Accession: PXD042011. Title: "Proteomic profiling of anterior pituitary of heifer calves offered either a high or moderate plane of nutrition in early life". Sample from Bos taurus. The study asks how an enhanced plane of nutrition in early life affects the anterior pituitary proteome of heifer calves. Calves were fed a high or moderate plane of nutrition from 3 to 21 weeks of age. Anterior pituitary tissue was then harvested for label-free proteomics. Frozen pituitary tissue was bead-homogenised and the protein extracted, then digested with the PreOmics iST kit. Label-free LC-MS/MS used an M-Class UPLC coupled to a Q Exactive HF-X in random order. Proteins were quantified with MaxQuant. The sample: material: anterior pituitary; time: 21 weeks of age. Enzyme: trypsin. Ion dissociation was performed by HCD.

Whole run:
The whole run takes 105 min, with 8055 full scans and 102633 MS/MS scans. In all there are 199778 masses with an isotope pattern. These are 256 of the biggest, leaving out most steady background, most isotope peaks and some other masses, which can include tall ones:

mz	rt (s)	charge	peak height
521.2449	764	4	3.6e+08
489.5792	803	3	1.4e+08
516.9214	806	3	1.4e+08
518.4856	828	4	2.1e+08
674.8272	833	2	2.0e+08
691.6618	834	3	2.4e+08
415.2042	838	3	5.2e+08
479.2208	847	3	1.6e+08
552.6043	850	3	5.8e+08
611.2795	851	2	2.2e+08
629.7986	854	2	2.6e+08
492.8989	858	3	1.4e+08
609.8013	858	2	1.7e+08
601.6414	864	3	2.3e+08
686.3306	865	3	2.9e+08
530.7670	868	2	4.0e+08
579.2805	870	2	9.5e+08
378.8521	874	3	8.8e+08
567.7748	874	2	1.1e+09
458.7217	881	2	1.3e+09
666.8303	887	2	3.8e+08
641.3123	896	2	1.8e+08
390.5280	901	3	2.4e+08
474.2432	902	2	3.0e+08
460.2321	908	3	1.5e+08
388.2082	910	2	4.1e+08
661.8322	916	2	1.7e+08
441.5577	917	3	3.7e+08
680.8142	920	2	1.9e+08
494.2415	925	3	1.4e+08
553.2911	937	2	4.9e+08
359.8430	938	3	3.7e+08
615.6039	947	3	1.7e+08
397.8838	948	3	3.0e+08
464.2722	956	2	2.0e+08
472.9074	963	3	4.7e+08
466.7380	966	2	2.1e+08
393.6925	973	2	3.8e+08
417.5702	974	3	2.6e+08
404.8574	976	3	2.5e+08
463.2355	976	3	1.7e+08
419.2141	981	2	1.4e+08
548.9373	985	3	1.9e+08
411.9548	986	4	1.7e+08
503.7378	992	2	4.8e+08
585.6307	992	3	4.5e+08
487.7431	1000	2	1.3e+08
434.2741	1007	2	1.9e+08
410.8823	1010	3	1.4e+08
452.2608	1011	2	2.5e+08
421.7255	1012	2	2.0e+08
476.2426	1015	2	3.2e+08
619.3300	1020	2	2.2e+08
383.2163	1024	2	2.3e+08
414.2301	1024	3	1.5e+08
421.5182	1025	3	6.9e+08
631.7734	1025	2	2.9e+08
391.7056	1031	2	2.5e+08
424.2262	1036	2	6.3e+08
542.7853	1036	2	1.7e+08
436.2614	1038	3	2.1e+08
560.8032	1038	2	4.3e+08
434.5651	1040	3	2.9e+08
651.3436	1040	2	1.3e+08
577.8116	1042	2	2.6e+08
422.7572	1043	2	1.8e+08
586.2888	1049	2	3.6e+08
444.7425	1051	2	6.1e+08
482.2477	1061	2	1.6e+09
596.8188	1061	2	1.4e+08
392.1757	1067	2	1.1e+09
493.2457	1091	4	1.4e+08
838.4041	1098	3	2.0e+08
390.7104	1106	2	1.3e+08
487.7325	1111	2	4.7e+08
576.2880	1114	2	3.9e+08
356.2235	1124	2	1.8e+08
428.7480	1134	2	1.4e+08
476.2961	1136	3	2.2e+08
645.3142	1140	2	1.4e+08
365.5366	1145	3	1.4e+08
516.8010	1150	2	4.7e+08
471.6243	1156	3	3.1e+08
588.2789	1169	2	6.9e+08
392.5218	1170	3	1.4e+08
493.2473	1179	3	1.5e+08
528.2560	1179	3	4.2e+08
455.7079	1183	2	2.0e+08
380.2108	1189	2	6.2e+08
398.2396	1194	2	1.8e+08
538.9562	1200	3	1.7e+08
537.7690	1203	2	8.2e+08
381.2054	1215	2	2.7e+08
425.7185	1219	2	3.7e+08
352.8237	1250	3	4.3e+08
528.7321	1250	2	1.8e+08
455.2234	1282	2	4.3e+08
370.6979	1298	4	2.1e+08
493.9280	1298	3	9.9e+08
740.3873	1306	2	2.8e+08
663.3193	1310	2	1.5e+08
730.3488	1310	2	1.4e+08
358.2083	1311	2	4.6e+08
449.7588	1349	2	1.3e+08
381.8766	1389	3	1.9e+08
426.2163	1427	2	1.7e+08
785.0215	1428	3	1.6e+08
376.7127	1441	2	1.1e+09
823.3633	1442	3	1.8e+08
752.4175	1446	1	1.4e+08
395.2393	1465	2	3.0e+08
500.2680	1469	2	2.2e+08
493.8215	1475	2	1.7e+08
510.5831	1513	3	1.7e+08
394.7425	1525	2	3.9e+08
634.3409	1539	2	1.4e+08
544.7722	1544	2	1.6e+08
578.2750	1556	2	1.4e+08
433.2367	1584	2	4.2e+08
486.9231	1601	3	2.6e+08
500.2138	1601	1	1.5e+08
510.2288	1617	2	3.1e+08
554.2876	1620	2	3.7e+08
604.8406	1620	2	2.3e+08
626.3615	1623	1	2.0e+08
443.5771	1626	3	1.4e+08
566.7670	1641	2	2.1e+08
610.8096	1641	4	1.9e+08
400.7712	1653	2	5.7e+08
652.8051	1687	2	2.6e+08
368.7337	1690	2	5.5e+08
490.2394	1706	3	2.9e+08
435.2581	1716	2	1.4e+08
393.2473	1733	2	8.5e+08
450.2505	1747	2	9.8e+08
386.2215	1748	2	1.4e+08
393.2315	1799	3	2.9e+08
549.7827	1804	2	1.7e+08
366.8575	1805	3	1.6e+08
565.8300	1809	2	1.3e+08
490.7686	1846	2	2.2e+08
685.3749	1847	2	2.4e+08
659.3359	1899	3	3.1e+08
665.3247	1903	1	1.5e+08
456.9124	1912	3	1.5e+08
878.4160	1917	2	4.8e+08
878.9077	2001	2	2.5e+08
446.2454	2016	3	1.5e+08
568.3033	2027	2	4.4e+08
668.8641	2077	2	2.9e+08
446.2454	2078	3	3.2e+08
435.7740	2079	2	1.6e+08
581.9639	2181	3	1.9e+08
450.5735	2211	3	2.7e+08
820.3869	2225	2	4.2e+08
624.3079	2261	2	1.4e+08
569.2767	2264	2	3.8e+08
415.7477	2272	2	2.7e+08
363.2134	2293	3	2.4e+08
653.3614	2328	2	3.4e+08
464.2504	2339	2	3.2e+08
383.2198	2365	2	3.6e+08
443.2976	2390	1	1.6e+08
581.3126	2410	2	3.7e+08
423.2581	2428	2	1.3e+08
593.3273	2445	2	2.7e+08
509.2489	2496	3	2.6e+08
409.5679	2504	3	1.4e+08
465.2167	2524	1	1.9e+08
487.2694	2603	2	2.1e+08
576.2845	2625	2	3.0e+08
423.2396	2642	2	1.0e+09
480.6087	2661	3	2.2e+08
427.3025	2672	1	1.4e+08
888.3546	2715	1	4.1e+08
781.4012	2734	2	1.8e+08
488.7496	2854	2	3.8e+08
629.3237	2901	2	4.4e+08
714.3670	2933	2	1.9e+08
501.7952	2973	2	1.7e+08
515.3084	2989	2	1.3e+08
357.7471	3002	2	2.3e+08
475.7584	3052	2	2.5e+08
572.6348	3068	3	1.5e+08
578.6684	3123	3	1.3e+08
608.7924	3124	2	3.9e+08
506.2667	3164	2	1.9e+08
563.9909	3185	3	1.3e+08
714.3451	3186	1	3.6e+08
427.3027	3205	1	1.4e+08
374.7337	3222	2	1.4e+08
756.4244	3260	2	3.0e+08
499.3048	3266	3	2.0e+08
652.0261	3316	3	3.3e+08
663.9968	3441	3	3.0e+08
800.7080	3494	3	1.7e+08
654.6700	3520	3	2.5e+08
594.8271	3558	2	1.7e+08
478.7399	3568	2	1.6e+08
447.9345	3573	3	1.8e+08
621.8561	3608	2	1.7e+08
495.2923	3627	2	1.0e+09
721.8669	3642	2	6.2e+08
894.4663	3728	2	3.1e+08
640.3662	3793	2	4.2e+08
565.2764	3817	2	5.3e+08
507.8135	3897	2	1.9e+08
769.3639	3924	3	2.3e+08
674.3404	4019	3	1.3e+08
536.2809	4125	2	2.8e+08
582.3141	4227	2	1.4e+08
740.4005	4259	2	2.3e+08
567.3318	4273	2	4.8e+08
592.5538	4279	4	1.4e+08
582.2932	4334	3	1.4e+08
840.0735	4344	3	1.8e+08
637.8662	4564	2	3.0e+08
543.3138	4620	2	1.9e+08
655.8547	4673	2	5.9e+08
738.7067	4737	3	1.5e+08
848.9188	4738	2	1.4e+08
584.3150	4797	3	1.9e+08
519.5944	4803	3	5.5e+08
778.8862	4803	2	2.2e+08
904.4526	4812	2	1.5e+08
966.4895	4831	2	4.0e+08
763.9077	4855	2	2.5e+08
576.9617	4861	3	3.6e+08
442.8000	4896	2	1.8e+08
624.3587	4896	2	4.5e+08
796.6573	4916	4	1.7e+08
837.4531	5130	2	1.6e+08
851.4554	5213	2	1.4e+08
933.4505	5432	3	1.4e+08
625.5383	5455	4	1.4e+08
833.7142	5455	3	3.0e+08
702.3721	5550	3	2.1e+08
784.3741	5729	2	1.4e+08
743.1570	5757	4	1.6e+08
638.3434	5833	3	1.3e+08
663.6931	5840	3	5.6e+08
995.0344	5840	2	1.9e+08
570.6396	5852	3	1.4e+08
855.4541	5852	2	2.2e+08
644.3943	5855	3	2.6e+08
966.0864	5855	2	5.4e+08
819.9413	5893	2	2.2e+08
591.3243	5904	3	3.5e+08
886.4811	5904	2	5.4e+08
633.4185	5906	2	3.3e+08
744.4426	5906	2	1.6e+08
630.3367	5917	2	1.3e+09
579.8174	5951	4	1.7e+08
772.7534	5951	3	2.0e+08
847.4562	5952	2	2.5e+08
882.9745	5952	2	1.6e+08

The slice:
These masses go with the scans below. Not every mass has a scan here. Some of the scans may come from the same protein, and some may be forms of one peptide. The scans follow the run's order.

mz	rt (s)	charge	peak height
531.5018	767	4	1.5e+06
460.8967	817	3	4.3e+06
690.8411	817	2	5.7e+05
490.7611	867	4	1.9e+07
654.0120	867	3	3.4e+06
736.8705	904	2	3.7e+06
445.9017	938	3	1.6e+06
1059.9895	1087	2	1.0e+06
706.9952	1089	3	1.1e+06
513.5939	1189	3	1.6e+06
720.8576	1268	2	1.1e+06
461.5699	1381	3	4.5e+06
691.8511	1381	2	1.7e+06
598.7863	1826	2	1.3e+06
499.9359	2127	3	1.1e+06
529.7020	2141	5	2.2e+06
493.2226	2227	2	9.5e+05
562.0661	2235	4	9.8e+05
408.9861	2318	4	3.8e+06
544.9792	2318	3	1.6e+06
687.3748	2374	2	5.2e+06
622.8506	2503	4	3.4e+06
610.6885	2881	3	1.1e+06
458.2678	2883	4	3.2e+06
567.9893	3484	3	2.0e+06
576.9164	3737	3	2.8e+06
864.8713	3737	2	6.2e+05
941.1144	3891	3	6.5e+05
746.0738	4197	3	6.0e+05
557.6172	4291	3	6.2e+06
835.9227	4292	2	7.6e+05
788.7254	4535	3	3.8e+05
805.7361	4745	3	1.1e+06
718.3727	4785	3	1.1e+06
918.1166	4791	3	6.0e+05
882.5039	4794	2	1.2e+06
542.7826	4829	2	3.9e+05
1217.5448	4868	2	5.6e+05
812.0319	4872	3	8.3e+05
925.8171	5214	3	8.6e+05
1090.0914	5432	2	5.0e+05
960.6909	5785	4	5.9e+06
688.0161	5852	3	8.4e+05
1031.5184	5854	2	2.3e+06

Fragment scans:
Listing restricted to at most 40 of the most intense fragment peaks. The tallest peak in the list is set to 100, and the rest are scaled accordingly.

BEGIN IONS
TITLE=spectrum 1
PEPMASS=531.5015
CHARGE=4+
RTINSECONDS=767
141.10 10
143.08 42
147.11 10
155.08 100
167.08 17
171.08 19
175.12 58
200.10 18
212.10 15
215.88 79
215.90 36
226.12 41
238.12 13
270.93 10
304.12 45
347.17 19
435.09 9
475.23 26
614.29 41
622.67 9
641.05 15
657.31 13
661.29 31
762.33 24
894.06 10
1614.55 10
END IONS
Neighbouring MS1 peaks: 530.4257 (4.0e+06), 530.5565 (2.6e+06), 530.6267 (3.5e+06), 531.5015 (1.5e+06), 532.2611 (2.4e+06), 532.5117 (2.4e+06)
Fragment ions: -
Match: no confident match

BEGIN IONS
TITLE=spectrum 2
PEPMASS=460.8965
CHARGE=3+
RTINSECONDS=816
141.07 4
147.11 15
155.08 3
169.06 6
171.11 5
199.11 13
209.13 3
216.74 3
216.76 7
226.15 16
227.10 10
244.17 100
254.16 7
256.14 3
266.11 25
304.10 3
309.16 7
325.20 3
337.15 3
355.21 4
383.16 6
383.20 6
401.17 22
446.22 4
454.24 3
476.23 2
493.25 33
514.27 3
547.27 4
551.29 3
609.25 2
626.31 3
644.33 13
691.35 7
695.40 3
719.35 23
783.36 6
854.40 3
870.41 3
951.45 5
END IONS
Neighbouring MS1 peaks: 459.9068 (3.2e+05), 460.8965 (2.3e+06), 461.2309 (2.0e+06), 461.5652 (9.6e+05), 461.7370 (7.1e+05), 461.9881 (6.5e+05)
Fragment ions: [(147.11, "y1 +K"), (244.17, "y2 +P"), (446.22, "y4 +SD"), (547.27, "y5 +T"), (644.33, "y6 +P"), (226.15, "y2-H2O"), (169.06, "b2-H2O"), (266.11, "b3-H2O"), (337.15, "b4-H2O"), (493.25, "b5-H2O"), (719.35, "b7-H2O"), (155.08, "int(GP)"), (171.11, "int(PT-CO)"), (199.11, "int(PT)"), (227.10, "int(PE)"), (254.16, "int(RP)"), (325.20, "int(PAR)"), (383.20, "int(RPE)"), (401.17, "int(PTSD)"), (454.24, "int(ARPE)"), (551.29, "int(PARPE)")]
Match: EGPARPEPTSDPK, firm, 99%
Source protein: Protein transport protein sec16 (SEC16A, F1N6K7)

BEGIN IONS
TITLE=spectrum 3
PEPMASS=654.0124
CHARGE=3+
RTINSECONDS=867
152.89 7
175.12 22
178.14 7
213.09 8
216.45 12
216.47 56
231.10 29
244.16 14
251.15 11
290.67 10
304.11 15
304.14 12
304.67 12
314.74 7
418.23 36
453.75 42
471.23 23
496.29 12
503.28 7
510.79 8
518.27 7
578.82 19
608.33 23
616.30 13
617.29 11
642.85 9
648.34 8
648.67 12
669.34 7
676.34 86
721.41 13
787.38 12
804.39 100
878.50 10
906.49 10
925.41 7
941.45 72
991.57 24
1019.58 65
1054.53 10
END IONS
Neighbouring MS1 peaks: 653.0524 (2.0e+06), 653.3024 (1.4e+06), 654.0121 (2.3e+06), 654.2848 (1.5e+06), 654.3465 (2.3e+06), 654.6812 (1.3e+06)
Fragment ions: [(175.12, "y1 +R"), (518.27, "y4 +QTN"), (676.34, "y6 +GT"), (804.39, "y7 +Q"), (941.45, "y8 +H"), (471.23, "y8²⁺"), (608.33, "b5"), (304.67, "b5²⁺"), (721.41, "b6 +I"), (418.23, "b7²⁺ +N"), (906.49, "b8 +A"), (453.75, "b8²⁺"), (1019.58, "b9 +L"), (578.82, "b10²⁺ +H"), (642.85, "b11²⁺ +Q"), (787.38, "y7-NH3"), (878.50, "a8"), (991.57, "a9"), (648.34, "precursor-NH3³⁺"), (251.15, "int(HI)"), (648.67, "precursor-NH3³⁺ 13C")]
Match: RLNSHINALHQGTQTNR, firm, 99%
Source protein: Glucose-6-phosphate 1-dehydrogenase (G6PD, A0AAA9SCJ6)

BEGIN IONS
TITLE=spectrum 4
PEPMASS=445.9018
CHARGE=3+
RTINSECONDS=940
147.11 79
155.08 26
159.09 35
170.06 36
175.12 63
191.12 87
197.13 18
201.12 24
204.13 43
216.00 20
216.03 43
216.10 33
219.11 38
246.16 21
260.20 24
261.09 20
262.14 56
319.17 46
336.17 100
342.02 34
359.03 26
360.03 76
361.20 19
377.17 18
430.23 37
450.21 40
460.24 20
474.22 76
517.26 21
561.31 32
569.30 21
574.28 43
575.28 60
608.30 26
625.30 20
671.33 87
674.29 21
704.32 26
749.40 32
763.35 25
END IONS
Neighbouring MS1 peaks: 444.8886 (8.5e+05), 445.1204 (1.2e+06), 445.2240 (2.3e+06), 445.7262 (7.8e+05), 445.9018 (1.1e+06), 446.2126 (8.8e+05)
Fragment ions: [(147.11, "y1 +K"), (262.14, "y2 +D"), (377.17, "y3 +D"), (474.22, "y4 +P"), (749.40, "b6"), (569.30, "b5-NH3")]
Match: KRTEAYLPDDK, firm, 99%
Source protein: Protein transport protein sec16 (SEC16A, F1N6K7)

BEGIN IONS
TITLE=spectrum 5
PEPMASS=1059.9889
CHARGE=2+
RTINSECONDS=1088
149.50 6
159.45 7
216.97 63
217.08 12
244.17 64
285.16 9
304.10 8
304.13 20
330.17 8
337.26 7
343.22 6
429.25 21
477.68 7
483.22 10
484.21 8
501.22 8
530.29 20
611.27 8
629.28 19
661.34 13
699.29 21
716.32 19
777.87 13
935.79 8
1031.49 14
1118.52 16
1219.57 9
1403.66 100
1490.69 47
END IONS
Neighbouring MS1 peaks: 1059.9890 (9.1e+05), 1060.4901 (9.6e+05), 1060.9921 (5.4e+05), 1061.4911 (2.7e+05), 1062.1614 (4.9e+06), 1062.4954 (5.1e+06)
Fragment ions: [(244.17, "y2 +PK"), (429.25, "y4 +GQ"), (530.29, "y5 +T"), (661.34, "y6 +M"), (1031.49, "y9 +NQQ"), (1118.52, "y10 +S"), (1219.57, "y11 +T"), (1403.66, "y13 +PS"), (1490.69, "y14 +S"), (217.08, "b2 +SE"), (330.17, "b3 +L"), (629.28, "b6 +GNQ"), (716.32, "b7 +S"), (483.22, "b5-H2O"), (484.21, "b5-NH3"), (699.29, "b7-NH3"), (285.16, "int(LGN)")]
Match: SELGNQSPSTSNQQMTGQPK, firm, 99%
Source protein: Torsin-1A-interacting protein 1 (TOR1AIP1, F1N4E5)

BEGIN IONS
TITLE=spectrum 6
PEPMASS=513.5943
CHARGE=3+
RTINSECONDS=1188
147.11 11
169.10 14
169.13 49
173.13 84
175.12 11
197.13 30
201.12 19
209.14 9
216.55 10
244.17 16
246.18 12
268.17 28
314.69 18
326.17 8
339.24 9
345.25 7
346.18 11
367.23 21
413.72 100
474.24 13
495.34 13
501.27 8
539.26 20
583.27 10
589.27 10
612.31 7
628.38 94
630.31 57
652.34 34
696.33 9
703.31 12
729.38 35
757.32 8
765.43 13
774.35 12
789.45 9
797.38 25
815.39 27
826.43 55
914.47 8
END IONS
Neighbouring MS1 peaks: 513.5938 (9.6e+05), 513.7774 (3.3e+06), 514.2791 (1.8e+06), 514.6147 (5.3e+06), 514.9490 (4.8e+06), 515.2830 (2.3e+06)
Fragment ions: [(175.12, "y1 +R"), (346.18, "y3 +GN"), (474.24, "y4 +Q"), (589.27, "y5 +D"), (703.31, "y6 +N"), (774.35, "y7 +A"), (539.26, "b5"), (652.34, "b6 +I"), (765.43, "b7 +I"), (757.32, "y7-NH3")]
Match: N[-17.0265]GRVEIIANDQGNR, fair, 70%
Source protein: Endoplasmic reticulum chaperone BiP (HSPA5, Q0VCX2), if the peptide is right

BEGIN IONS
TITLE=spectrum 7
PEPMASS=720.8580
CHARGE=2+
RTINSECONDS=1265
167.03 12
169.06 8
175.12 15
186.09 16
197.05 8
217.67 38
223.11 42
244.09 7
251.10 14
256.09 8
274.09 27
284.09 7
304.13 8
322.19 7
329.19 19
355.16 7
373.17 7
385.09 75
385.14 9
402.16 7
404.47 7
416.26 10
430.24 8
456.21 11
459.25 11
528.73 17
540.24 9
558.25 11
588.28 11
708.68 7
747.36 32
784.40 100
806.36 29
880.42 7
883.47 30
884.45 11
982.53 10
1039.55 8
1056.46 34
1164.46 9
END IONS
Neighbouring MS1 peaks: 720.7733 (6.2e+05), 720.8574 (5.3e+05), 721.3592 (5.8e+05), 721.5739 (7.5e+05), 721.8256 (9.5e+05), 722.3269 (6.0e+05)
Fragment ions: [(175.12, "y1 +R"), (329.19, "y3 +PG"), (430.24, "y4 +T"), (784.40, "y7 +PQE"), (883.47, "y8 +V"), (982.53, "y9 +V"), (1039.55, "y10 +G"), (186.09, "b2 +GQ"), (402.16, "b4 +DT"), (558.25, "b6 +GV"), (169.06, "b2-NH3"), (284.09, "b3-NH3"), (540.24, "b6-H2O"), (355.16, "int(PQE)"), (373.17, "int(DTGV)"), (456.21, "int(PQET)")]
Match: GQDTGVVPQETPGR, firm, 99%
Source protein: Protein transport protein sec16 (SEC16A, F1N6K7)

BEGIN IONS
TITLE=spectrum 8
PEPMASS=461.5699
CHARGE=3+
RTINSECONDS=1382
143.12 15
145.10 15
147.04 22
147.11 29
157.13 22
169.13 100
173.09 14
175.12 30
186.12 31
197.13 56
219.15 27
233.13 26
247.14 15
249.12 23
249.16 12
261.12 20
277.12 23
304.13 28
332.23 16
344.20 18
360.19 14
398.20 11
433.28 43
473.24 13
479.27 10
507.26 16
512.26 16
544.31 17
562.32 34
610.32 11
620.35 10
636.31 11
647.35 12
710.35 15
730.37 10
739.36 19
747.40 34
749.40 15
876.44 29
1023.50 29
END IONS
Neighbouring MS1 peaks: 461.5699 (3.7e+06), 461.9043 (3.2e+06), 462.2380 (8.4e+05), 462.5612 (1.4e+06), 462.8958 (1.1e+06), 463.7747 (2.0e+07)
Fragment ions: [(147.11, "y1 +K"), (332.23, "y3 +GK"), (433.28, "y4 +T"), (562.32, "y5 +E"), (747.40, "y7 +GQ"), (876.44, "y8 +E"), (1023.50, "y9 +F"), (512.26, "y9²⁺"), (610.32, "y11²⁺ +PV"), (261.12, "b2 +YP"), (360.19, "b3 +V"), (507.26, "b4 +F"), (636.31, "b5 +E"), (544.31, "y5-H2O"), (730.37, "y7-NH3"), (233.13, "a2"), (344.20, "int(PVF)"), (473.24, "int(PVFE)")]
Match: YPVFEGQETGKK, firm, 99%
Source protein: Glycine--tRNA ligase (GARS1, A5D7A2)

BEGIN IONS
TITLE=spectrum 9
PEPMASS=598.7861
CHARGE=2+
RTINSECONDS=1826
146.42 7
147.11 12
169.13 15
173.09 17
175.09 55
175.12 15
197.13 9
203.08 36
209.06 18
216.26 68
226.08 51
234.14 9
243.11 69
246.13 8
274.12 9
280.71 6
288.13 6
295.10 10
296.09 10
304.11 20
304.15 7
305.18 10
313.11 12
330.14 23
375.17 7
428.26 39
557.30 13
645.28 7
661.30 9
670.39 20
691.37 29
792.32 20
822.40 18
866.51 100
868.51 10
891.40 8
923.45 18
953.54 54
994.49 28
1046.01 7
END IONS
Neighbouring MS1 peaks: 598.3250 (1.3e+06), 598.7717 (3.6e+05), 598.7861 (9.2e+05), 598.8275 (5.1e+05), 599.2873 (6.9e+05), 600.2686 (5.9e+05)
Fragment ions: [(147.11, "y1 +K"), (234.14, "y2 +S"), (305.18, "y3 +A"), (691.37, "y7"), (822.40, "y8 +M"), (923.45, "y9 +T"), (994.49, "y10 +A"), (203.08, "b2 +AM"), (274.12, "b3 +A"), (375.17, "b4 +T"), (175.09, "a2"), (246.13, "a3")]
Match: AMATMGDTLASK, firm, 99%
Source protein: Protein transport protein sec16 (SEC16A, F1N6K7)
Probably co-isolated: NQSPVLEPVGR/2 at m/z 598.32, with y1 175.12, b2 243.11, b3 330.14, y4 428.26, y5 557.30, y6 670.39, y8 866.51, y9 953.54

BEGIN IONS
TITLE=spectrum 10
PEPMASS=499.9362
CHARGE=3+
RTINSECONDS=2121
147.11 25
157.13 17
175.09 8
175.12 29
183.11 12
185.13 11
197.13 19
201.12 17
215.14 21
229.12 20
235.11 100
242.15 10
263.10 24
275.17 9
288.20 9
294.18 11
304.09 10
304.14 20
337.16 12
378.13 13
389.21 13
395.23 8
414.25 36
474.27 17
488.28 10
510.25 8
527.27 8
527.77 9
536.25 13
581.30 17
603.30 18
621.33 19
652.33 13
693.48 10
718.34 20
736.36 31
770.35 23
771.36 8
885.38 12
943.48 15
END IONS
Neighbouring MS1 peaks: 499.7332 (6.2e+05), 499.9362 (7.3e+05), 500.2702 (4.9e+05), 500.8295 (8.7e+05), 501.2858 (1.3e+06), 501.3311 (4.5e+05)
Fragment ions: [(175.12, "y1 +R"), (389.21, "y3 +VD"), (488.28, "y4 +V"), (603.30, "y5 +D"), (718.34, "y6 +D"), (943.48, "y8 +PK"), (527.27, "y9-H2O²⁺"), (527.77, "y9-NH3²⁺"), (215.14, "a2")]
Match: ELALQPKDDVVDR, firm, 99%
Source protein: Glycine--tRNA ligase (GARS1, A5D7A2)

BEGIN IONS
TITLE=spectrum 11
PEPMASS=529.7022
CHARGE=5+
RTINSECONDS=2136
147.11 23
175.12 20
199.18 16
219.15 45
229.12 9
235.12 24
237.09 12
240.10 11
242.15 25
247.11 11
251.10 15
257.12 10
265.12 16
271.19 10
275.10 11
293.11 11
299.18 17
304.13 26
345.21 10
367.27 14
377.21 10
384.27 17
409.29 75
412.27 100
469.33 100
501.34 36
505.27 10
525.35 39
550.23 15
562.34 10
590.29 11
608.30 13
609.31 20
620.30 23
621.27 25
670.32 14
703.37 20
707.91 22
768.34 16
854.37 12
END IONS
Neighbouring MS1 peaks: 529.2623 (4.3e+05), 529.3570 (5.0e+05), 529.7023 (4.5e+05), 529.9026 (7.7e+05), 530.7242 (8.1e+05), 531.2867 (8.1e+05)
Fragment ions: [(175.12, "y1 +R"), (377.21, "y3 +TT"), (562.34, "y10²⁺"), (707.91, "y13²⁺ +PPP"), (299.18, "b3 +RAA"), (412.27, "b4 +L"), (525.35, "b5 +L"), (271.19, "a3"), (384.27, "a4")]
Match: RAALLQQQPHSPPPPLRPSPVTTR, good, 90%
Source protein: Torsin-1A-interacting protein 1 (TOR1AIP1, F1N4E5)

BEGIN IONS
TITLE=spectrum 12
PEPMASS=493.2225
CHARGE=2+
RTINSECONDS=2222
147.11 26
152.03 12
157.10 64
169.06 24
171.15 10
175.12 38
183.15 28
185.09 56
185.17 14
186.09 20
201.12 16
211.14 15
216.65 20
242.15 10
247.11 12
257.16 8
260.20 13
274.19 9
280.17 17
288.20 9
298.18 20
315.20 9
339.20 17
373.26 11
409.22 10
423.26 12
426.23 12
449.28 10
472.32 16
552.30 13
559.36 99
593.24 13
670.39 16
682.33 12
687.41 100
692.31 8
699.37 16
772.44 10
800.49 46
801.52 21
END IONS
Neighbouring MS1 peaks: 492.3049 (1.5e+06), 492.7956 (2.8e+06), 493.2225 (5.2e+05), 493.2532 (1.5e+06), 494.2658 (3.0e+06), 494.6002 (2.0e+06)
Fragment ions: [(175.12, "y1 +R"), (409.22, "y3 +FS"), (682.33, "y5 +SW")]
Match: SSESWFSR, good, 90%
Source protein: Protein transport protein sec16 (SEC16A, F1N6K7)
Probably co-isolated: SPLQSVVVR/2 at m/z 492.80, with b2 185.09, y2 274.19, b3 298.18, y3 373.26, b4 426.23, y4 472.32, y5 559.36, y6 687.41

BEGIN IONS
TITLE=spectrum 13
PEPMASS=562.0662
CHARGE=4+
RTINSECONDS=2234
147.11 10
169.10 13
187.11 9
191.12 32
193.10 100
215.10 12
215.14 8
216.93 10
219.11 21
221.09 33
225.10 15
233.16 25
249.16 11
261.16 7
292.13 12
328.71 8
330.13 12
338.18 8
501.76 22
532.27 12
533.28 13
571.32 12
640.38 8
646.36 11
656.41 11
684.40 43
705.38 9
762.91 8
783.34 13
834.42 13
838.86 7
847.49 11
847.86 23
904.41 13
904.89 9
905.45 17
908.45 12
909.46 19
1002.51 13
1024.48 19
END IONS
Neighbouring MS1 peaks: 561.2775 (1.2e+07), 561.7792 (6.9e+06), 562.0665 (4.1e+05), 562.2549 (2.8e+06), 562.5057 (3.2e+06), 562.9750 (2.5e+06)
Fragment ions: [(762.91, "y14²⁺"), (225.10, "b2 +SH"), (338.18, "b3 +L"), (640.38, "y6-H2O"), (705.38, "y13-H2O²⁺")]
Match: SHLVGVKPIEADRANVVGEVR, tentative, 60%
Source protein: Protein transport protein sec16 (SEC16A, F1N6K7), if the peptide is right
Probably co-isolated: ALRETLPAEQDLTTK/3 at m/z 562.64, with y1 147.11, b5 571.32, b6 684.40, y7 834.42, y9 1002.51

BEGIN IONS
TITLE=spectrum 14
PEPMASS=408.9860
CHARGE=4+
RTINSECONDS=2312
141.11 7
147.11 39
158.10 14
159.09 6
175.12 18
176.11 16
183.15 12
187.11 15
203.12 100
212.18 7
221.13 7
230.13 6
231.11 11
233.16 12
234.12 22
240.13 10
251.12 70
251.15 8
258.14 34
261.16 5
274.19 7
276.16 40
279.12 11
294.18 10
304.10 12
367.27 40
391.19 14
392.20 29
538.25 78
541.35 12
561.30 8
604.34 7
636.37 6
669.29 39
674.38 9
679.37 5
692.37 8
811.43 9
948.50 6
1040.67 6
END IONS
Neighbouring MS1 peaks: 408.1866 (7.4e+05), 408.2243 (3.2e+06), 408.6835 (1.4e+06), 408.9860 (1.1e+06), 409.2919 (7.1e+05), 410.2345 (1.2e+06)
Fragment ions: [(147.11, "y1 +K"), (276.16, "y2 +E"), (561.30, "y4 +ER"), (674.38, "y5 +I"), (948.50, "y7 +HH"), (636.37, "y10²⁺ +PLL"), (261.16, "b2 +IF"), (258.14, "y2-H2O"), (233.16, "a2")]
Match: IFTPLLHHIEREK, firm, 99%
Source protein: Glucose-6-phosphate 1-dehydrogenase (G6PD, A0AAA9SCJ6)

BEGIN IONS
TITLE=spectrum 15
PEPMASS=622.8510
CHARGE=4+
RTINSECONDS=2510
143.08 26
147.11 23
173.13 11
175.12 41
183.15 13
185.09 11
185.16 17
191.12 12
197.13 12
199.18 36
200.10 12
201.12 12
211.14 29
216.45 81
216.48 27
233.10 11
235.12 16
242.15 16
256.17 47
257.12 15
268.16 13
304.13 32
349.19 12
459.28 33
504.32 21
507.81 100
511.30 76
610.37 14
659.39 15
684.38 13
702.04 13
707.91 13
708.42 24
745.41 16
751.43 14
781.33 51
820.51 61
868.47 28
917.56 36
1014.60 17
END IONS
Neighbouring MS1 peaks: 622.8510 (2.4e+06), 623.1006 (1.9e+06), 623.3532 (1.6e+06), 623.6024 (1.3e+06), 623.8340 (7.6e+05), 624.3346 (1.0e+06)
Relative to scan 11, the neutral mass is about 156.10 Da lighter. Recurring here: scan 11's y1 and y13²⁺. Moved by the same mass: scan 11's b3 to 143.08 (b2 here), b4 to 256.17 (b3 here).
Fragment ions: [(175.12, "y1 +R"), (659.39, "y12²⁺"), (707.91, "y13²⁺ +P"), (751.43, "y14²⁺ +S"), (868.47, "y16²⁺ +PH"), (143.08, "b2 +AA"), (256.17, "b3 +L")]
Match: AALLQQQPHSPPPPLRPSPVTTR, good, 90%
Source protein: Torsin-1A-interacting protein 1 (TOR1AIP1, F1N4E5)

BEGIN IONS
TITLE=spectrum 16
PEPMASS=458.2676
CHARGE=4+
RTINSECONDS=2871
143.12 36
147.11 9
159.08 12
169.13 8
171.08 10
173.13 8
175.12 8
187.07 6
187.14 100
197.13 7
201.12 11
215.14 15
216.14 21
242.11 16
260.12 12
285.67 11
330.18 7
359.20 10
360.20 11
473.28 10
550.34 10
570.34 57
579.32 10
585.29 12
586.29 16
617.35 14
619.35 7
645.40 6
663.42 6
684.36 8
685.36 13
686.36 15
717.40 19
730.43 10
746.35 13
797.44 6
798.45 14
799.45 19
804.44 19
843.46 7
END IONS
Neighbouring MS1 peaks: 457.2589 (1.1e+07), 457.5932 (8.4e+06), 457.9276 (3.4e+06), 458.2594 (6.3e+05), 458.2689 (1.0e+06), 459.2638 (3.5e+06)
Fragment ions: [(147.11, "y1 +K"), (843.46, "y7"), (201.12, "b2 +IS"), (550.34, "b5 +HLV"), (663.42, "b6 +L"), (173.13, "a2")]
Match: ISHLVLPVQPENDLKK, good, 90%
Source protein: Torsin-1A-interacting protein 1 (TOR1AIP1, F1N4E5)
Probably co-isolated: ISFPIGQR/2 at m/z 459.26, with y1 175.12, y3 360.20, y4 473.28, y5 570.34, y6 717.40, y7 804.44

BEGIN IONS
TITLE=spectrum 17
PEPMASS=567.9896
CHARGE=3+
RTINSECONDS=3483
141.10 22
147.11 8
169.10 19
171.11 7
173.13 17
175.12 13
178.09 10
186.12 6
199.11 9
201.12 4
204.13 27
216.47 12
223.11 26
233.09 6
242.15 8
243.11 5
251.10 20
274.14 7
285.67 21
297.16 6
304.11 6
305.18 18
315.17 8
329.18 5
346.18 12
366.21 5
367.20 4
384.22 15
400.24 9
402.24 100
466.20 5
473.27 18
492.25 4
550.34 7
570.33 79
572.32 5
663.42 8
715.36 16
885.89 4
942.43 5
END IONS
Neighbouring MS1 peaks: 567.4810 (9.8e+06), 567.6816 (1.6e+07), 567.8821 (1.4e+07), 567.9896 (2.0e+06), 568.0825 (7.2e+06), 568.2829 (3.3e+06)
Compared with scan 16, this peptide measures about 128.09 Da lighter. Shared peaks include scan 16's b2, b5, b6 and y1. Shifted by that mass: scan 16's y7 to 715.36 (y6 here).
Fragment ions: [(147.11, "y1 +K"), (715.36, "y6"), (201.12, "b2 +IS"), (550.34, "b5 +HLV"), (663.42, "b6 +L"), (173.13, "a2")]
Match: ISHLVLPVQPENDLK, good, 90%
Source protein: Torsin-1A-interacting protein 1 (TOR1AIP1, F1N4E5)

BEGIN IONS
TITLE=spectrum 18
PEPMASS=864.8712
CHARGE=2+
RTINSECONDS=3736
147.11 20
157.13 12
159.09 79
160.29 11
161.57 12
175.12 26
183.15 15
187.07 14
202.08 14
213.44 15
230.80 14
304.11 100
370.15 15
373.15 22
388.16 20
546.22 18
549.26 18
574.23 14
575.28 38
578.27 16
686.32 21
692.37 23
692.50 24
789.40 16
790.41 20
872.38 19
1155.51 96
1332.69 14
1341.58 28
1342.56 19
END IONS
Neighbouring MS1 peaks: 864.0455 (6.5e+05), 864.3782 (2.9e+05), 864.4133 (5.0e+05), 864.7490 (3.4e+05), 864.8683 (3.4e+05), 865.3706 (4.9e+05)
Fragment ions: [(175.12, "y1 +R"), (549.26, "y4 +GWM"), (686.32, "y5 +H"), (872.38, "y7 +GE"), (1155.51, "y9 +PW"), (1341.58, "y11 +GE"), (202.08, "b2 +NS"), (388.16, "b3 +W"), (574.23, "b5 +GE"), (370.15, "b3-H2O"), (187.07, "int(GE)"), (373.15, "int(WGE)"), (159.09, "immonium W")]
Match: NSWGEPWGEHGWMR, firm, 99%
Source protein: Cathepsin Z (CTSZ, P05689)

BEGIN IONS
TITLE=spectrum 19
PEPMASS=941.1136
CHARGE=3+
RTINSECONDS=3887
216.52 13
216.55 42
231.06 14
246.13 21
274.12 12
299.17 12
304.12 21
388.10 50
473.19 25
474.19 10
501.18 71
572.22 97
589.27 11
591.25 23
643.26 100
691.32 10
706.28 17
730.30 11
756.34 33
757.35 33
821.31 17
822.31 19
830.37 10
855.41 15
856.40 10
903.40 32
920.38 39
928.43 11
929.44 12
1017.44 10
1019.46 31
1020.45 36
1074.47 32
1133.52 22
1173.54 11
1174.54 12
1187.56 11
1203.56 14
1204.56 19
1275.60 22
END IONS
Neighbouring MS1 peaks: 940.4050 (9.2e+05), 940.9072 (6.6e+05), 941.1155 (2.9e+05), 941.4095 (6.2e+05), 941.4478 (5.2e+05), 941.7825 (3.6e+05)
Fragment ions: [(691.32, "y7"), (903.40, "y9 +PD"), (1017.44, "y10 +N"), (1074.47, "y11 +G"), (1173.54, "y12 +V"), (274.12, "b2 +C[+57.0215]I"), (589.27, "b5 +SEV"), (1187.56, "b11"), (246.13, "a2"), (1174.54, "y12 13C")]
Match: C[+57.0215]ISEVQASNVVLGQYVGNPDGEGEATK, good, 90%
Source protein: Glucose-6-phosphate 1-dehydrogenase (G6PD, A0AAA9SCJ6)

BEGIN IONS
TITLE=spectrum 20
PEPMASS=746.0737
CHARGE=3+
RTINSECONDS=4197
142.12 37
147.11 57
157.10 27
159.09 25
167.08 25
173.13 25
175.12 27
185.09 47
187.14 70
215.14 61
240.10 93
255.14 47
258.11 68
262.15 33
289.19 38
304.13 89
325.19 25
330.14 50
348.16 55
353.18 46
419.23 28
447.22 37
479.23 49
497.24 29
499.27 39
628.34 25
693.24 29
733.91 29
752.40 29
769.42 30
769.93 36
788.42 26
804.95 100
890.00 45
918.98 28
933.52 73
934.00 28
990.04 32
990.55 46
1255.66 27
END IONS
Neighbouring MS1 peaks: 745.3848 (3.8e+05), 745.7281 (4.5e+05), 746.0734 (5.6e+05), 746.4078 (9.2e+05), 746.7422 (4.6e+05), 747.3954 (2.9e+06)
Fragment ions: [(175.12, "y1 +R"), (262.15, "y2 +S"), (733.91, "y13²⁺"), (769.42, "y14²⁺ +A"), (804.95, "y15²⁺ +A"), (890.00, "y17²⁺ +GL"), (933.52, "y18²⁺ +S"), (990.04, "y19²⁺ +L"), (258.11, "b2 +EQ"), (628.34, "b6"), (240.10, "b2-H2O"), (353.18, "b3-H2O"), (497.24, "b5-H2O"), (752.40, "b8-H2O")]
Match: EQLSGLAAISPLAQVNRPESR, good, 90%
Source protein: Protein transport protein sec16 (SEC16A, F1N6K7)

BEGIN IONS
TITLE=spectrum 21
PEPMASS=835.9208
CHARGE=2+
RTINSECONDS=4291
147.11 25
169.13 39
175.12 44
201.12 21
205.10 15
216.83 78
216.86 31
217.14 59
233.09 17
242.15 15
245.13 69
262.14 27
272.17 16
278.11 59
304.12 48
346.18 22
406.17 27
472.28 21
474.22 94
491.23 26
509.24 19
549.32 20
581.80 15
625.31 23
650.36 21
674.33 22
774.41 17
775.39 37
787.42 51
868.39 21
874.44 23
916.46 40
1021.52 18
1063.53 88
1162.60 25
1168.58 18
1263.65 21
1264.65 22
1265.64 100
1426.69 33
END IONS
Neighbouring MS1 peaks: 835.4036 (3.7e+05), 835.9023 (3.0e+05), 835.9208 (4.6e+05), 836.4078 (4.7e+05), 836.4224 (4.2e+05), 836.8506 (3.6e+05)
Fragment ions: [(175.12, "y1 +R"), (549.32, "y4 +FQV"), (650.36, "y5 +T"), (787.42, "y6 +H"), (916.46, "y7 +E"), (1063.53, "y8 +F"), (1162.60, "y9 +V"), (581.80, "y9²⁺"), (1263.65, "y10 +T"), (1426.69, "y11 +Y"), (245.13, "b2 +IM"), (509.24, "b4 +YT"), (491.23, "b4-H2O"), (217.14, "a2"), (1264.65, "y10 13C")]
Match: IMYTVFEHTFQVR, firm, 99%
Source protein: Glycine--tRNA ligase (GARS1, A5D7A2)

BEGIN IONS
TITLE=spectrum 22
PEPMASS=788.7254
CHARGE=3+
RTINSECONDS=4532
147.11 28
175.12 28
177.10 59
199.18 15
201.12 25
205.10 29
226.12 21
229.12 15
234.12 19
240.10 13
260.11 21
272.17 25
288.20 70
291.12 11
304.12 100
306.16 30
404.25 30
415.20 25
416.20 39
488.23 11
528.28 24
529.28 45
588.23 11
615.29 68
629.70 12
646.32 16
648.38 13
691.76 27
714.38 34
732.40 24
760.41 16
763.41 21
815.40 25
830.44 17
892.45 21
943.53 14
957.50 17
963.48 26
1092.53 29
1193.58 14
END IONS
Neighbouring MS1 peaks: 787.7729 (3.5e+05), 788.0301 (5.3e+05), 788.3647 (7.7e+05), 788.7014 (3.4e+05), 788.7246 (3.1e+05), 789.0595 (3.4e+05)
Fragment ions: [(147.11, "y1 +K"), (404.25, "y4 +SAV"), (648.38, "y6 +MI"), (763.41, "y7 +D"), (892.45, "y8 +E"), (963.48, "y9 +A"), (1092.53, "y10 +E"), (1193.58, "y11 +T"), (229.12, "b2 +EV"), (732.40, "b6"), (957.50, "b8 +PQ"), (714.38, "b6-H2O"), (201.12, "a2")]
Match: EVVKFEPQVDTEAEDMISAVK, firm, 99%
Source protein: Tyrosine-protein kinase BAZ1B (BAZ1B, E1B6X6)

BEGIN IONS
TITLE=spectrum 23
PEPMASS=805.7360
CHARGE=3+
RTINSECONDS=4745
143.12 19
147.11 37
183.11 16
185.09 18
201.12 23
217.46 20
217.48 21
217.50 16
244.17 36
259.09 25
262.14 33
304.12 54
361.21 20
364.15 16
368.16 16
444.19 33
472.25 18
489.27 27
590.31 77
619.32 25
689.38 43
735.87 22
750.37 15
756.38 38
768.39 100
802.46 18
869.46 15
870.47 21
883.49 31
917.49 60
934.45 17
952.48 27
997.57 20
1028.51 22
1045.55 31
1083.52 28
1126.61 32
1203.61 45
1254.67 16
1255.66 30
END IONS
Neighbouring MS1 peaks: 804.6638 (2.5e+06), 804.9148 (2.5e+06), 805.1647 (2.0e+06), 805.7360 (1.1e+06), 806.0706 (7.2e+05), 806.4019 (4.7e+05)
Fragment ions: [(147.11, "y1 +K"), (262.14, "y2 +D"), (361.21, "y3 +V"), (489.27, "y4 +Q"), (590.31, "y5 +T"), (689.38, "y6 +V"), (802.46, "y7 +L"), (917.49, "y8 +D"), (1045.55, "y9 +Q"), (768.39, "b6"), (952.48, "b8 +PS"), (1083.52, "b9 +M"), (183.11, "int(VT-H2O)"), (185.09, "int(PS)"), (201.12, "int(VT)")]
Match: KYSEFLPSMQSAQDLVTQVDK isolated at M+1, firm, 99%
Source protein: Centromere/kinetochore protein zw10 homolog (ZW10, A0AAF6DLP6)

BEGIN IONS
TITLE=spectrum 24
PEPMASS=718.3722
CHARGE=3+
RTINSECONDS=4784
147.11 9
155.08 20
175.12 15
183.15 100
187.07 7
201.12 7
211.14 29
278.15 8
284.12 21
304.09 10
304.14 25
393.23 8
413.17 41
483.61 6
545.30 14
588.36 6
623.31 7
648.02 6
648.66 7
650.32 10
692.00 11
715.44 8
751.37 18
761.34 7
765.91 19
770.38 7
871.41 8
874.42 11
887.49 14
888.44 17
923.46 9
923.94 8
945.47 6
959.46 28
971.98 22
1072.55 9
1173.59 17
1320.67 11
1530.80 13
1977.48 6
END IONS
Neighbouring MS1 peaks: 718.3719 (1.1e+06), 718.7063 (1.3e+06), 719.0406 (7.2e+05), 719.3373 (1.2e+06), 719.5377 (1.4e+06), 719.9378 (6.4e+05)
Fragment ions: [(175.12, "y1 +R"), (393.23, "y3 +AF"), (650.32, "y5 +QE"), (751.37, "y6 +T"), (888.44, "y7 +H"), (959.46, "y8 +A"), (1072.55, "y9 +I"), (1173.59, "y10 +T"), (1320.67, "y11 +F"), (1530.80, "y13 +PL"), (765.91, "y13²⁺"), (923.46, "y16²⁺ +GEE"), (971.98, "y17²⁺ +P"), (211.14, "b2 +PL"), (623.31, "b6"), (871.41, "y7-NH3"), (183.15, "a2"), (155.08, "int(PG)"), (187.07, "int(GE)"), (284.12, "int(PGE)"), (413.17, "int(PGEE)")]
Match: PLPGEEPLFTIAHTQEAFR, firm, 99%
Source protein: Tyrosine-protein kinase BAZ1B (BAZ1B, E1B6X6)

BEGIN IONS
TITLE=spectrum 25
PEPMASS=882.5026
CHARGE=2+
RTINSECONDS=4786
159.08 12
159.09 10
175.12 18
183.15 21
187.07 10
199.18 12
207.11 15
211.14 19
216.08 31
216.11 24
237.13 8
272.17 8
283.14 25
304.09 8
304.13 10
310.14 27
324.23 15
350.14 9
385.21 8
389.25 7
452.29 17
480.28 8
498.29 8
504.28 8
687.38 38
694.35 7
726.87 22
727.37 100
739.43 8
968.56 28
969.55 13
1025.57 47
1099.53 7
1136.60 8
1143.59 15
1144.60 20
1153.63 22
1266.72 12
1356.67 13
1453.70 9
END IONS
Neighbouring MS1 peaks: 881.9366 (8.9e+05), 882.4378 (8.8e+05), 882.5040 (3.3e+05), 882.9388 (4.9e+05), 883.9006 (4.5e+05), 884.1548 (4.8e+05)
Fragment ions: [(175.12, "y1 +R"), (687.38, "y6"), (968.56, "y9 +PAL"), (1025.57, "y10 +G"), (1153.63, "y11 +Q"), (1266.72, "y12 +L"), (385.21, "b4"), (498.29, "b5 +I"), (739.43, "b7 +LQ"), (504.28, "y10-H2O²⁺"), (1136.60, "y11-NH3"), (480.28, "b5-H2O"), (324.23, "int(LPI)"), (452.29, "int(PILQ)")]
Match: SSLPILQGPALPSSLQR, good, 90%
Source protein: Protein transport protein sec16 (SEC16A, F1N6K7)

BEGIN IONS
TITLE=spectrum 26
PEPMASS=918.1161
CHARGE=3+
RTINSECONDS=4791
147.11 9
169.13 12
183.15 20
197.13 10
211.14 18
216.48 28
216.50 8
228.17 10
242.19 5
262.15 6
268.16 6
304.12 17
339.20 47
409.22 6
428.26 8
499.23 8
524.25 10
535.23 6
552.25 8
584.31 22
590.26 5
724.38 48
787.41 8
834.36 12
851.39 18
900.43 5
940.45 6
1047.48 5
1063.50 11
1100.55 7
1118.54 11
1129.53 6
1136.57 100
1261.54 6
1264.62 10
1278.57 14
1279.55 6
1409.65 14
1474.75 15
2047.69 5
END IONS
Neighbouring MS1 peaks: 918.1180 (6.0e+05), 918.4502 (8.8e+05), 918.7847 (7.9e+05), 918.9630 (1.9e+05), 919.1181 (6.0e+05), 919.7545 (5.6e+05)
Fragment ions: [(262.15, "y2 +SR"), (409.22, "y3 +F"), (724.38, "y6 +PFA"), (940.45, "y8 +TD"), (1136.57, "y10 +PV"), (1264.62, "y11 +Q"), (1474.75, "y13 +PL"), (552.25, "b6"), (851.39, "b9 +PMA"), (524.25, "b11²⁺ +PV"), (1118.54, "b12 +A"), (1278.57, "b13 +C[+57.0215]"), (1063.50, "b21²⁺"), (535.23, "b6-NH3"), (834.36, "b9-NH3"), (1100.55, "b12-H2O"), (1261.54, "b13-NH3"), (169.13, "int(PV-CO)"), (183.15, "int(PL-CO)"), (197.13, "int(PV)"), (211.14, "int(PL)"), (268.16, "int(APV)"), (339.20, "int(PLQ)"), (499.23, "int(C[+57.0215]PLQ)")]
Match: QAGSHAPMAPVAC[+57.0215]PLQPVTDPFAFSR, good, 90%
Source protein: Protein transport protein sec16 (SEC16A, F1N6K7)

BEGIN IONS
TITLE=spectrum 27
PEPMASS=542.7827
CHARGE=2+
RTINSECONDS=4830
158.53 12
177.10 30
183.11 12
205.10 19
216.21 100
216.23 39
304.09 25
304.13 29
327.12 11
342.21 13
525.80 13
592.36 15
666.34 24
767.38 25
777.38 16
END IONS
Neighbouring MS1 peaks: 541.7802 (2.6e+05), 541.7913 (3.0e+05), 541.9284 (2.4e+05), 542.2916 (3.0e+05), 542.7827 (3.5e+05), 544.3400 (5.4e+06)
Fragment ions: [(666.34, "y5"), (767.38, "y6 +T"), (205.10, "b2 +GF"), (177.10, "a2")]
Match: GFLTASFWR, good, 90%
Source protein: mRNA export factor GLE1 (GLE1, Q3ZBK7)

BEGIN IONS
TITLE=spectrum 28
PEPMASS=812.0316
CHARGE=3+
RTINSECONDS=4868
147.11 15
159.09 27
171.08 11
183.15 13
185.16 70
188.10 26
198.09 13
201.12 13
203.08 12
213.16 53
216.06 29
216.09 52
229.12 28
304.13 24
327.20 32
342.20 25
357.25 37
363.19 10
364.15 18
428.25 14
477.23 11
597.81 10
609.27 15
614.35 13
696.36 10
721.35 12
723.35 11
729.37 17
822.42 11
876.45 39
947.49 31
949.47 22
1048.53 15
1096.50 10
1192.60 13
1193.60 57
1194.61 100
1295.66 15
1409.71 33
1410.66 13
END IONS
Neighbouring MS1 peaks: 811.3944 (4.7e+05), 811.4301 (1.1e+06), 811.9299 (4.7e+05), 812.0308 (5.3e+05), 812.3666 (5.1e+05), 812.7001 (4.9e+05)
Fragment ions: [(147.11, "y1 +K"), (357.25, "y3 +PL"), (614.35, "y5 +EQ"), (729.37, "y6 +D"), (876.45, "y7 +F"), (947.49, "y8 +A"), (1048.53, "y9 +T"), (364.15, "b3 +ESF"), (159.09, "immonium W")]
Match: ESFWQSSQSGDFTAFDEQPLK, good, 90%
Source protein: Torsin-1A-interacting protein 1 (TOR1AIP1, F1N4E5)

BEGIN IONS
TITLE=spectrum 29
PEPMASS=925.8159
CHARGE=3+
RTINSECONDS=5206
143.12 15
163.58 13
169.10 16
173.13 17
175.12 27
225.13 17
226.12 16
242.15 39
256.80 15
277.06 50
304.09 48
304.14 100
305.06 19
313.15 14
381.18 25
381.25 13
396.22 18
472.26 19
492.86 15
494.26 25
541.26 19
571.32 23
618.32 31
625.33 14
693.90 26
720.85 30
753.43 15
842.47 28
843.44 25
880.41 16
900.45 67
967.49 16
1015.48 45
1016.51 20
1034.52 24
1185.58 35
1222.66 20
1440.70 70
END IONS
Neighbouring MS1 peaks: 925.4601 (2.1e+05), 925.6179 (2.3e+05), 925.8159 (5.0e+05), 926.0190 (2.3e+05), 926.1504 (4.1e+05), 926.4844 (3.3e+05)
Fragment ions: [(175.12, "y1 +R"), (618.32, "y6"), (843.44, "y8 +PQ"), (900.45, "y9 +G"), (1015.48, "y10 +D"), (1185.58, "y12 +GL"), (1440.70, "y15 +PAS"), (720.85, "y15²⁺"), (967.49, "y20²⁺"), (472.26, "b5"), (571.32, "b6 +V"), (842.47, "b9 +ASL"), (1222.66, "b13"), (169.10, "int(PA)"), (226.12, "int(PQ)"), (242.15, "int(AVA)"), (313.15, "int(PASG)"), (381.18, "int(PGPE)"), (494.26, "int(PGPEL)"), (541.26, "int(PASGLD)")]
Match: VFGPAVASLPGPELPASGLDGPQGGELSR, good, 90%
Source protein: Protein transport protein sec16 (SEC16A, F1N6K7)

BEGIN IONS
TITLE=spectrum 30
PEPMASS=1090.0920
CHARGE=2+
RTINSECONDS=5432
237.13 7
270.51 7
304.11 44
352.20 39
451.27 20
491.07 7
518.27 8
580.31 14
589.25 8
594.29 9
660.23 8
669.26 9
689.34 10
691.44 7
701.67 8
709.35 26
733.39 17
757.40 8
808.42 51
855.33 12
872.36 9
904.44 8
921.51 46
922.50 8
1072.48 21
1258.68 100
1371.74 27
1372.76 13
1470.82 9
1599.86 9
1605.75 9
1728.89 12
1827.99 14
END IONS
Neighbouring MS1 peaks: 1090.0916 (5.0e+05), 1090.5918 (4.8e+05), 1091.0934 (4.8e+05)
Fragment ions: [(733.39, "y7"), (1258.68, "y12"), (1371.74, "y13 +I"), (1470.82, "y14 +V"), (1599.86, "y15 +E"), (1728.89, "y16 +E"), (1827.99, "y17 +V"), (352.20, "b3 +TLH"), (451.27, "b4 +V"), (580.31, "b5 +E"), (709.35, "b6 +E"), (808.42, "b7 +V"), (921.51, "b8 +I"), (237.13, "int(HV)")]
Match: TLHVEEVIPSVIEPSFGLGR, good, 90%
Source protein: Glycine--tRNA ligase (GARS1, A5D7A2)

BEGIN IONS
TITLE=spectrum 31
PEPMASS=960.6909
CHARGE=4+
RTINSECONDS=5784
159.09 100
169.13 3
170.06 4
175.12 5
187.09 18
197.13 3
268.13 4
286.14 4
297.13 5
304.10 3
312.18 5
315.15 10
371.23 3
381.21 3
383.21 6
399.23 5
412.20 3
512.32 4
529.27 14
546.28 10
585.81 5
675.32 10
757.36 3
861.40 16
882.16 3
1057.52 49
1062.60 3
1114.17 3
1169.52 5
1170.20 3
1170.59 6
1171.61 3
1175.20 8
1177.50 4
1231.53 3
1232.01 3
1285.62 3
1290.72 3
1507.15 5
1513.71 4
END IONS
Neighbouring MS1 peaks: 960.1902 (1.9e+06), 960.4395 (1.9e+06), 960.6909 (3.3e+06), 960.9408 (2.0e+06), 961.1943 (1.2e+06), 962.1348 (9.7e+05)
Fragment ions: [(175.12, "y1 +R"), (312.18, "y2 +H"), (383.21, "y3 +A"), (546.28, "y4 +Y"), (675.32, "y5 +E"), (861.40, "y6 +W"), (1057.52, "y8 +PV"), (529.27, "y8²⁺"), (585.81, "y9²⁺ +L"), (1285.62, "y10 +D"), (1513.71, "y13 +GGN"), (757.36, "y13²⁺"), (882.16, "y33⁴⁺"), (315.15, "b3 +GAW"), (412.20, "b4 +P"), (297.13, "b3-H2O"), (169.13, "int(PV-CO)"), (197.13, "int(PV)"), (268.13, "int(PST-H2O)"), (286.14, "int(PST)"), (399.23, "int(PSTL)"), (159.09, "immonium W")]
Match: GAWPSTLLSVQHVIDCGDAGSCEGGNDLPVWEYAHR, good, 90%
Source protein: Cathepsin Z (CTSZ, P05689)

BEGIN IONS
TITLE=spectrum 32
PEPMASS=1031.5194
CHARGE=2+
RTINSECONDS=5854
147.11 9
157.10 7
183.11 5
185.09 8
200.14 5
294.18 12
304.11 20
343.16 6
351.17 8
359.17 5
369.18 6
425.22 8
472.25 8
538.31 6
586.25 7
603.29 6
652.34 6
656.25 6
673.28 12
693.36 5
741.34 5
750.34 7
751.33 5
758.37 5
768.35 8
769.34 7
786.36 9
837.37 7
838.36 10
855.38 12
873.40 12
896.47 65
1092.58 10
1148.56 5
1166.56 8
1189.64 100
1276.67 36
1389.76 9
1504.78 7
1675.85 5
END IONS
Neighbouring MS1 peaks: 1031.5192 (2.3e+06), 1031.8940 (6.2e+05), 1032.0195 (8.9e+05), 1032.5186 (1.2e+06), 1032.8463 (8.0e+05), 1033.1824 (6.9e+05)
Fragment ions: [(147.11, "y1 +K"), (294.18, "y2 +F"), (425.22, "y3 +M"), (538.31, "y4 +L"), (652.34, "y5 +N"), (896.47, "y7 +PF"), (1092.58, "y9 +PV"), (1189.64, "y10 +P"), (1276.67, "y11 +S"), (1389.76, "y12 +L"), (1504.78, "y13 +D"), (1675.85, "y15 +GN"), (185.09, "b2 +SP"), (673.28, "b7"), (786.36, "b8 +L"), (873.40, "b9 +S"), (1166.56, "b12 +PPV"), (369.18, "b4-H2O"), (656.25, "b7-NH3"), (768.35, "b8-H2O"), (769.34, "b8-NH3"), (855.38, "b9-H2O"), (1148.56, "b12-H2O"), (157.10, "a2"), (758.37, "a8"), (343.16, "int(NDL)"), (359.17, "int(PFN)"), (472.25, "int(PFNL)"), (586.25, "int(PTTGND)"), (603.29, "int(PFNLM)")]
Match: SPTTGNDLSPPVPFNLMFK, firm, 99%
Source protein: Glycine--tRNA ligase (GARS1, A5D7A2)

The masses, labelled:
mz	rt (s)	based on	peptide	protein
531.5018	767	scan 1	unlabelled	-
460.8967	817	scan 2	EGPARPEPTSDPK	SEC16A
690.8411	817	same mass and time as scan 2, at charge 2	EGPARPEPTSDPK	SEC16A
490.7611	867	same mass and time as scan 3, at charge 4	RLNSHINALHQGTQTNR	G6PD
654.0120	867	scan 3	RLNSHINALHQGTQTNR	G6PD
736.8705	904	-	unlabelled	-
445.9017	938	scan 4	KRTEAYLPDDK	SEC16A
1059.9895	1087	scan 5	SELGNQSPSTSNQQMTGQPK	TOR1AIP1
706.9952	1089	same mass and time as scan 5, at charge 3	SELGNQSPSTSNQQMTGQPK	TOR1AIP1
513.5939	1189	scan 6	N[-17.0265]GRVEIIANDQGNR (uncertain)	HSPA5, if the peptide is right
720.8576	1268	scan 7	GQDTGVVPQETPGR	SEC16A
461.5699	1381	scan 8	YPVFEGQETGKK	GARS1
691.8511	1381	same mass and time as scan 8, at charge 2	YPVFEGQETGKK	GARS1
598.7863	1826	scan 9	AMATMGDTLASK	SEC16A
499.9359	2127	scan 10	ELALQPKDDVVDR	GARS1
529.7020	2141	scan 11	RAALLQQQPHSPPPPLRPSPVTTR	TOR1AIP1
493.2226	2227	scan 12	SSESWFSR	SEC16A
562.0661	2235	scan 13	SHLVGVKPIEADRANVVGEVR (uncertain)	SEC16A, if the peptide is right
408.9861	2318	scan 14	IFTPLLHHIEREK	G6PD
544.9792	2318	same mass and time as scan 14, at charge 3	IFTPLLHHIEREK	G6PD
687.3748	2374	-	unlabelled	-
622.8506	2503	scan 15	AALLQQQPHSPPPPLRPSPVTTR	TOR1AIP1
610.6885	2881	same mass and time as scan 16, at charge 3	ISHLVLPVQPENDLKK	TOR1AIP1
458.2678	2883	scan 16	ISHLVLPVQPENDLKK	TOR1AIP1
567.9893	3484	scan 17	ISHLVLPVQPENDLK	TOR1AIP1
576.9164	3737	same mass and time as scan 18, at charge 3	NSWGEPWGEHGWMR	CTSZ
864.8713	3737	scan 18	NSWGEPWGEHGWMR	CTSZ
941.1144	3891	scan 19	C[+57.0215]ISEVQASNVVLGQYVGNPDGEGEATK	G6PD
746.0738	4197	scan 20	EQLSGLAAISPLAQVNRPESR	SEC16A
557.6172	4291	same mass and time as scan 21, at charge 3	IMYTVFEHTFQVR	GARS1
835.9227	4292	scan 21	IMYTVFEHTFQVR	GARS1
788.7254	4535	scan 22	EVVKFEPQVDTEAEDMISAVK	BAZ1B
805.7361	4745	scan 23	KYSEFLPSMQSAQDLVTQVDK isolated at M+1	ZW10
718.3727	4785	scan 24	PLPGEEPLFTIAHTQEAFR	BAZ1B
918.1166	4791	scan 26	QAGSHAPMAPVAC[+57.0215]PLQPVTDPFAFSR	SEC16A
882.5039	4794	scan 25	SSLPILQGPALPSSLQR	SEC16A
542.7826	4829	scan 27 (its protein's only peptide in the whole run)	GFLTASFWR	GLE1 (rests on one peptide)
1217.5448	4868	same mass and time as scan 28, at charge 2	ESFWQSSQSGDFTAFDEQPLK	TOR1AIP1
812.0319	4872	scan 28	ESFWQSSQSGDFTAFDEQPLK	TOR1AIP1
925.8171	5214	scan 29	VFGPAVASLPGPELPASGLDGPQGGELSR	SEC16A
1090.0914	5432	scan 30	TLHVEEVIPSVIEPSFGLGR	GARS1
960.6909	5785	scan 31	GAWPSTLLSVQHVIDCGDAGSCEGGNDLPVWEYAHR	CTSZ
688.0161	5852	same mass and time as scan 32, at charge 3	SPTTGNDLSPPVPFNLMFK	GARS1
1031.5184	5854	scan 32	SPTTGNDLSPPVPFNLMFK	GARS1

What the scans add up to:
- Scans 2, 4, 7, 9, 12, 20, 25, 26 and 29: 9 peptides of Protein transport protein sec16 (SEC16A, F1N6K7). These scans cover residues 34-59, 73-89, 325-345, 1700-1711, 2004-2017, 2080-2087, 2093-2103 and 2222-2263 of its 2328 residues. Scan 13 may belong here too.
- Scans 3, 14 and 19: 3 peptides of Glucose-6-phosphate 1-dehydrogenase (G6PD, A0AAA9SCJ6). These scans cover residues 190-206, 364-390 and 534-546 of its 585 residues.
- Scans 5, 11, 15, 16, 17 and 28: 6 peptides of Torsin-1A-interacting protein 1 (TOR1AIP1, F1N4E5). These scans cover residues 127-150, 260-280, 326-345 and 581-596 of its 600 residues.
- Scans 8, 10, 21, 30 and 32: 5 peptides of Glycine--tRNA ligase (GARS1, A5D7A2). These scans cover residues 109-121, 265-283, 564-596 and 723-734 of its 739 residues.
- Scans 18 and 31: 2 peptides of Cathepsin Z (CTSZ, P05689). These scans cover residues 112-147 and 262-275 of its 304 residues.
- Scans 22 and 24: 2 peptides of Tyrosine-protein kinase BAZ1B (BAZ1B, E1B6X6). These scans cover residues 15-33 and 823-843 of its 1482 residues.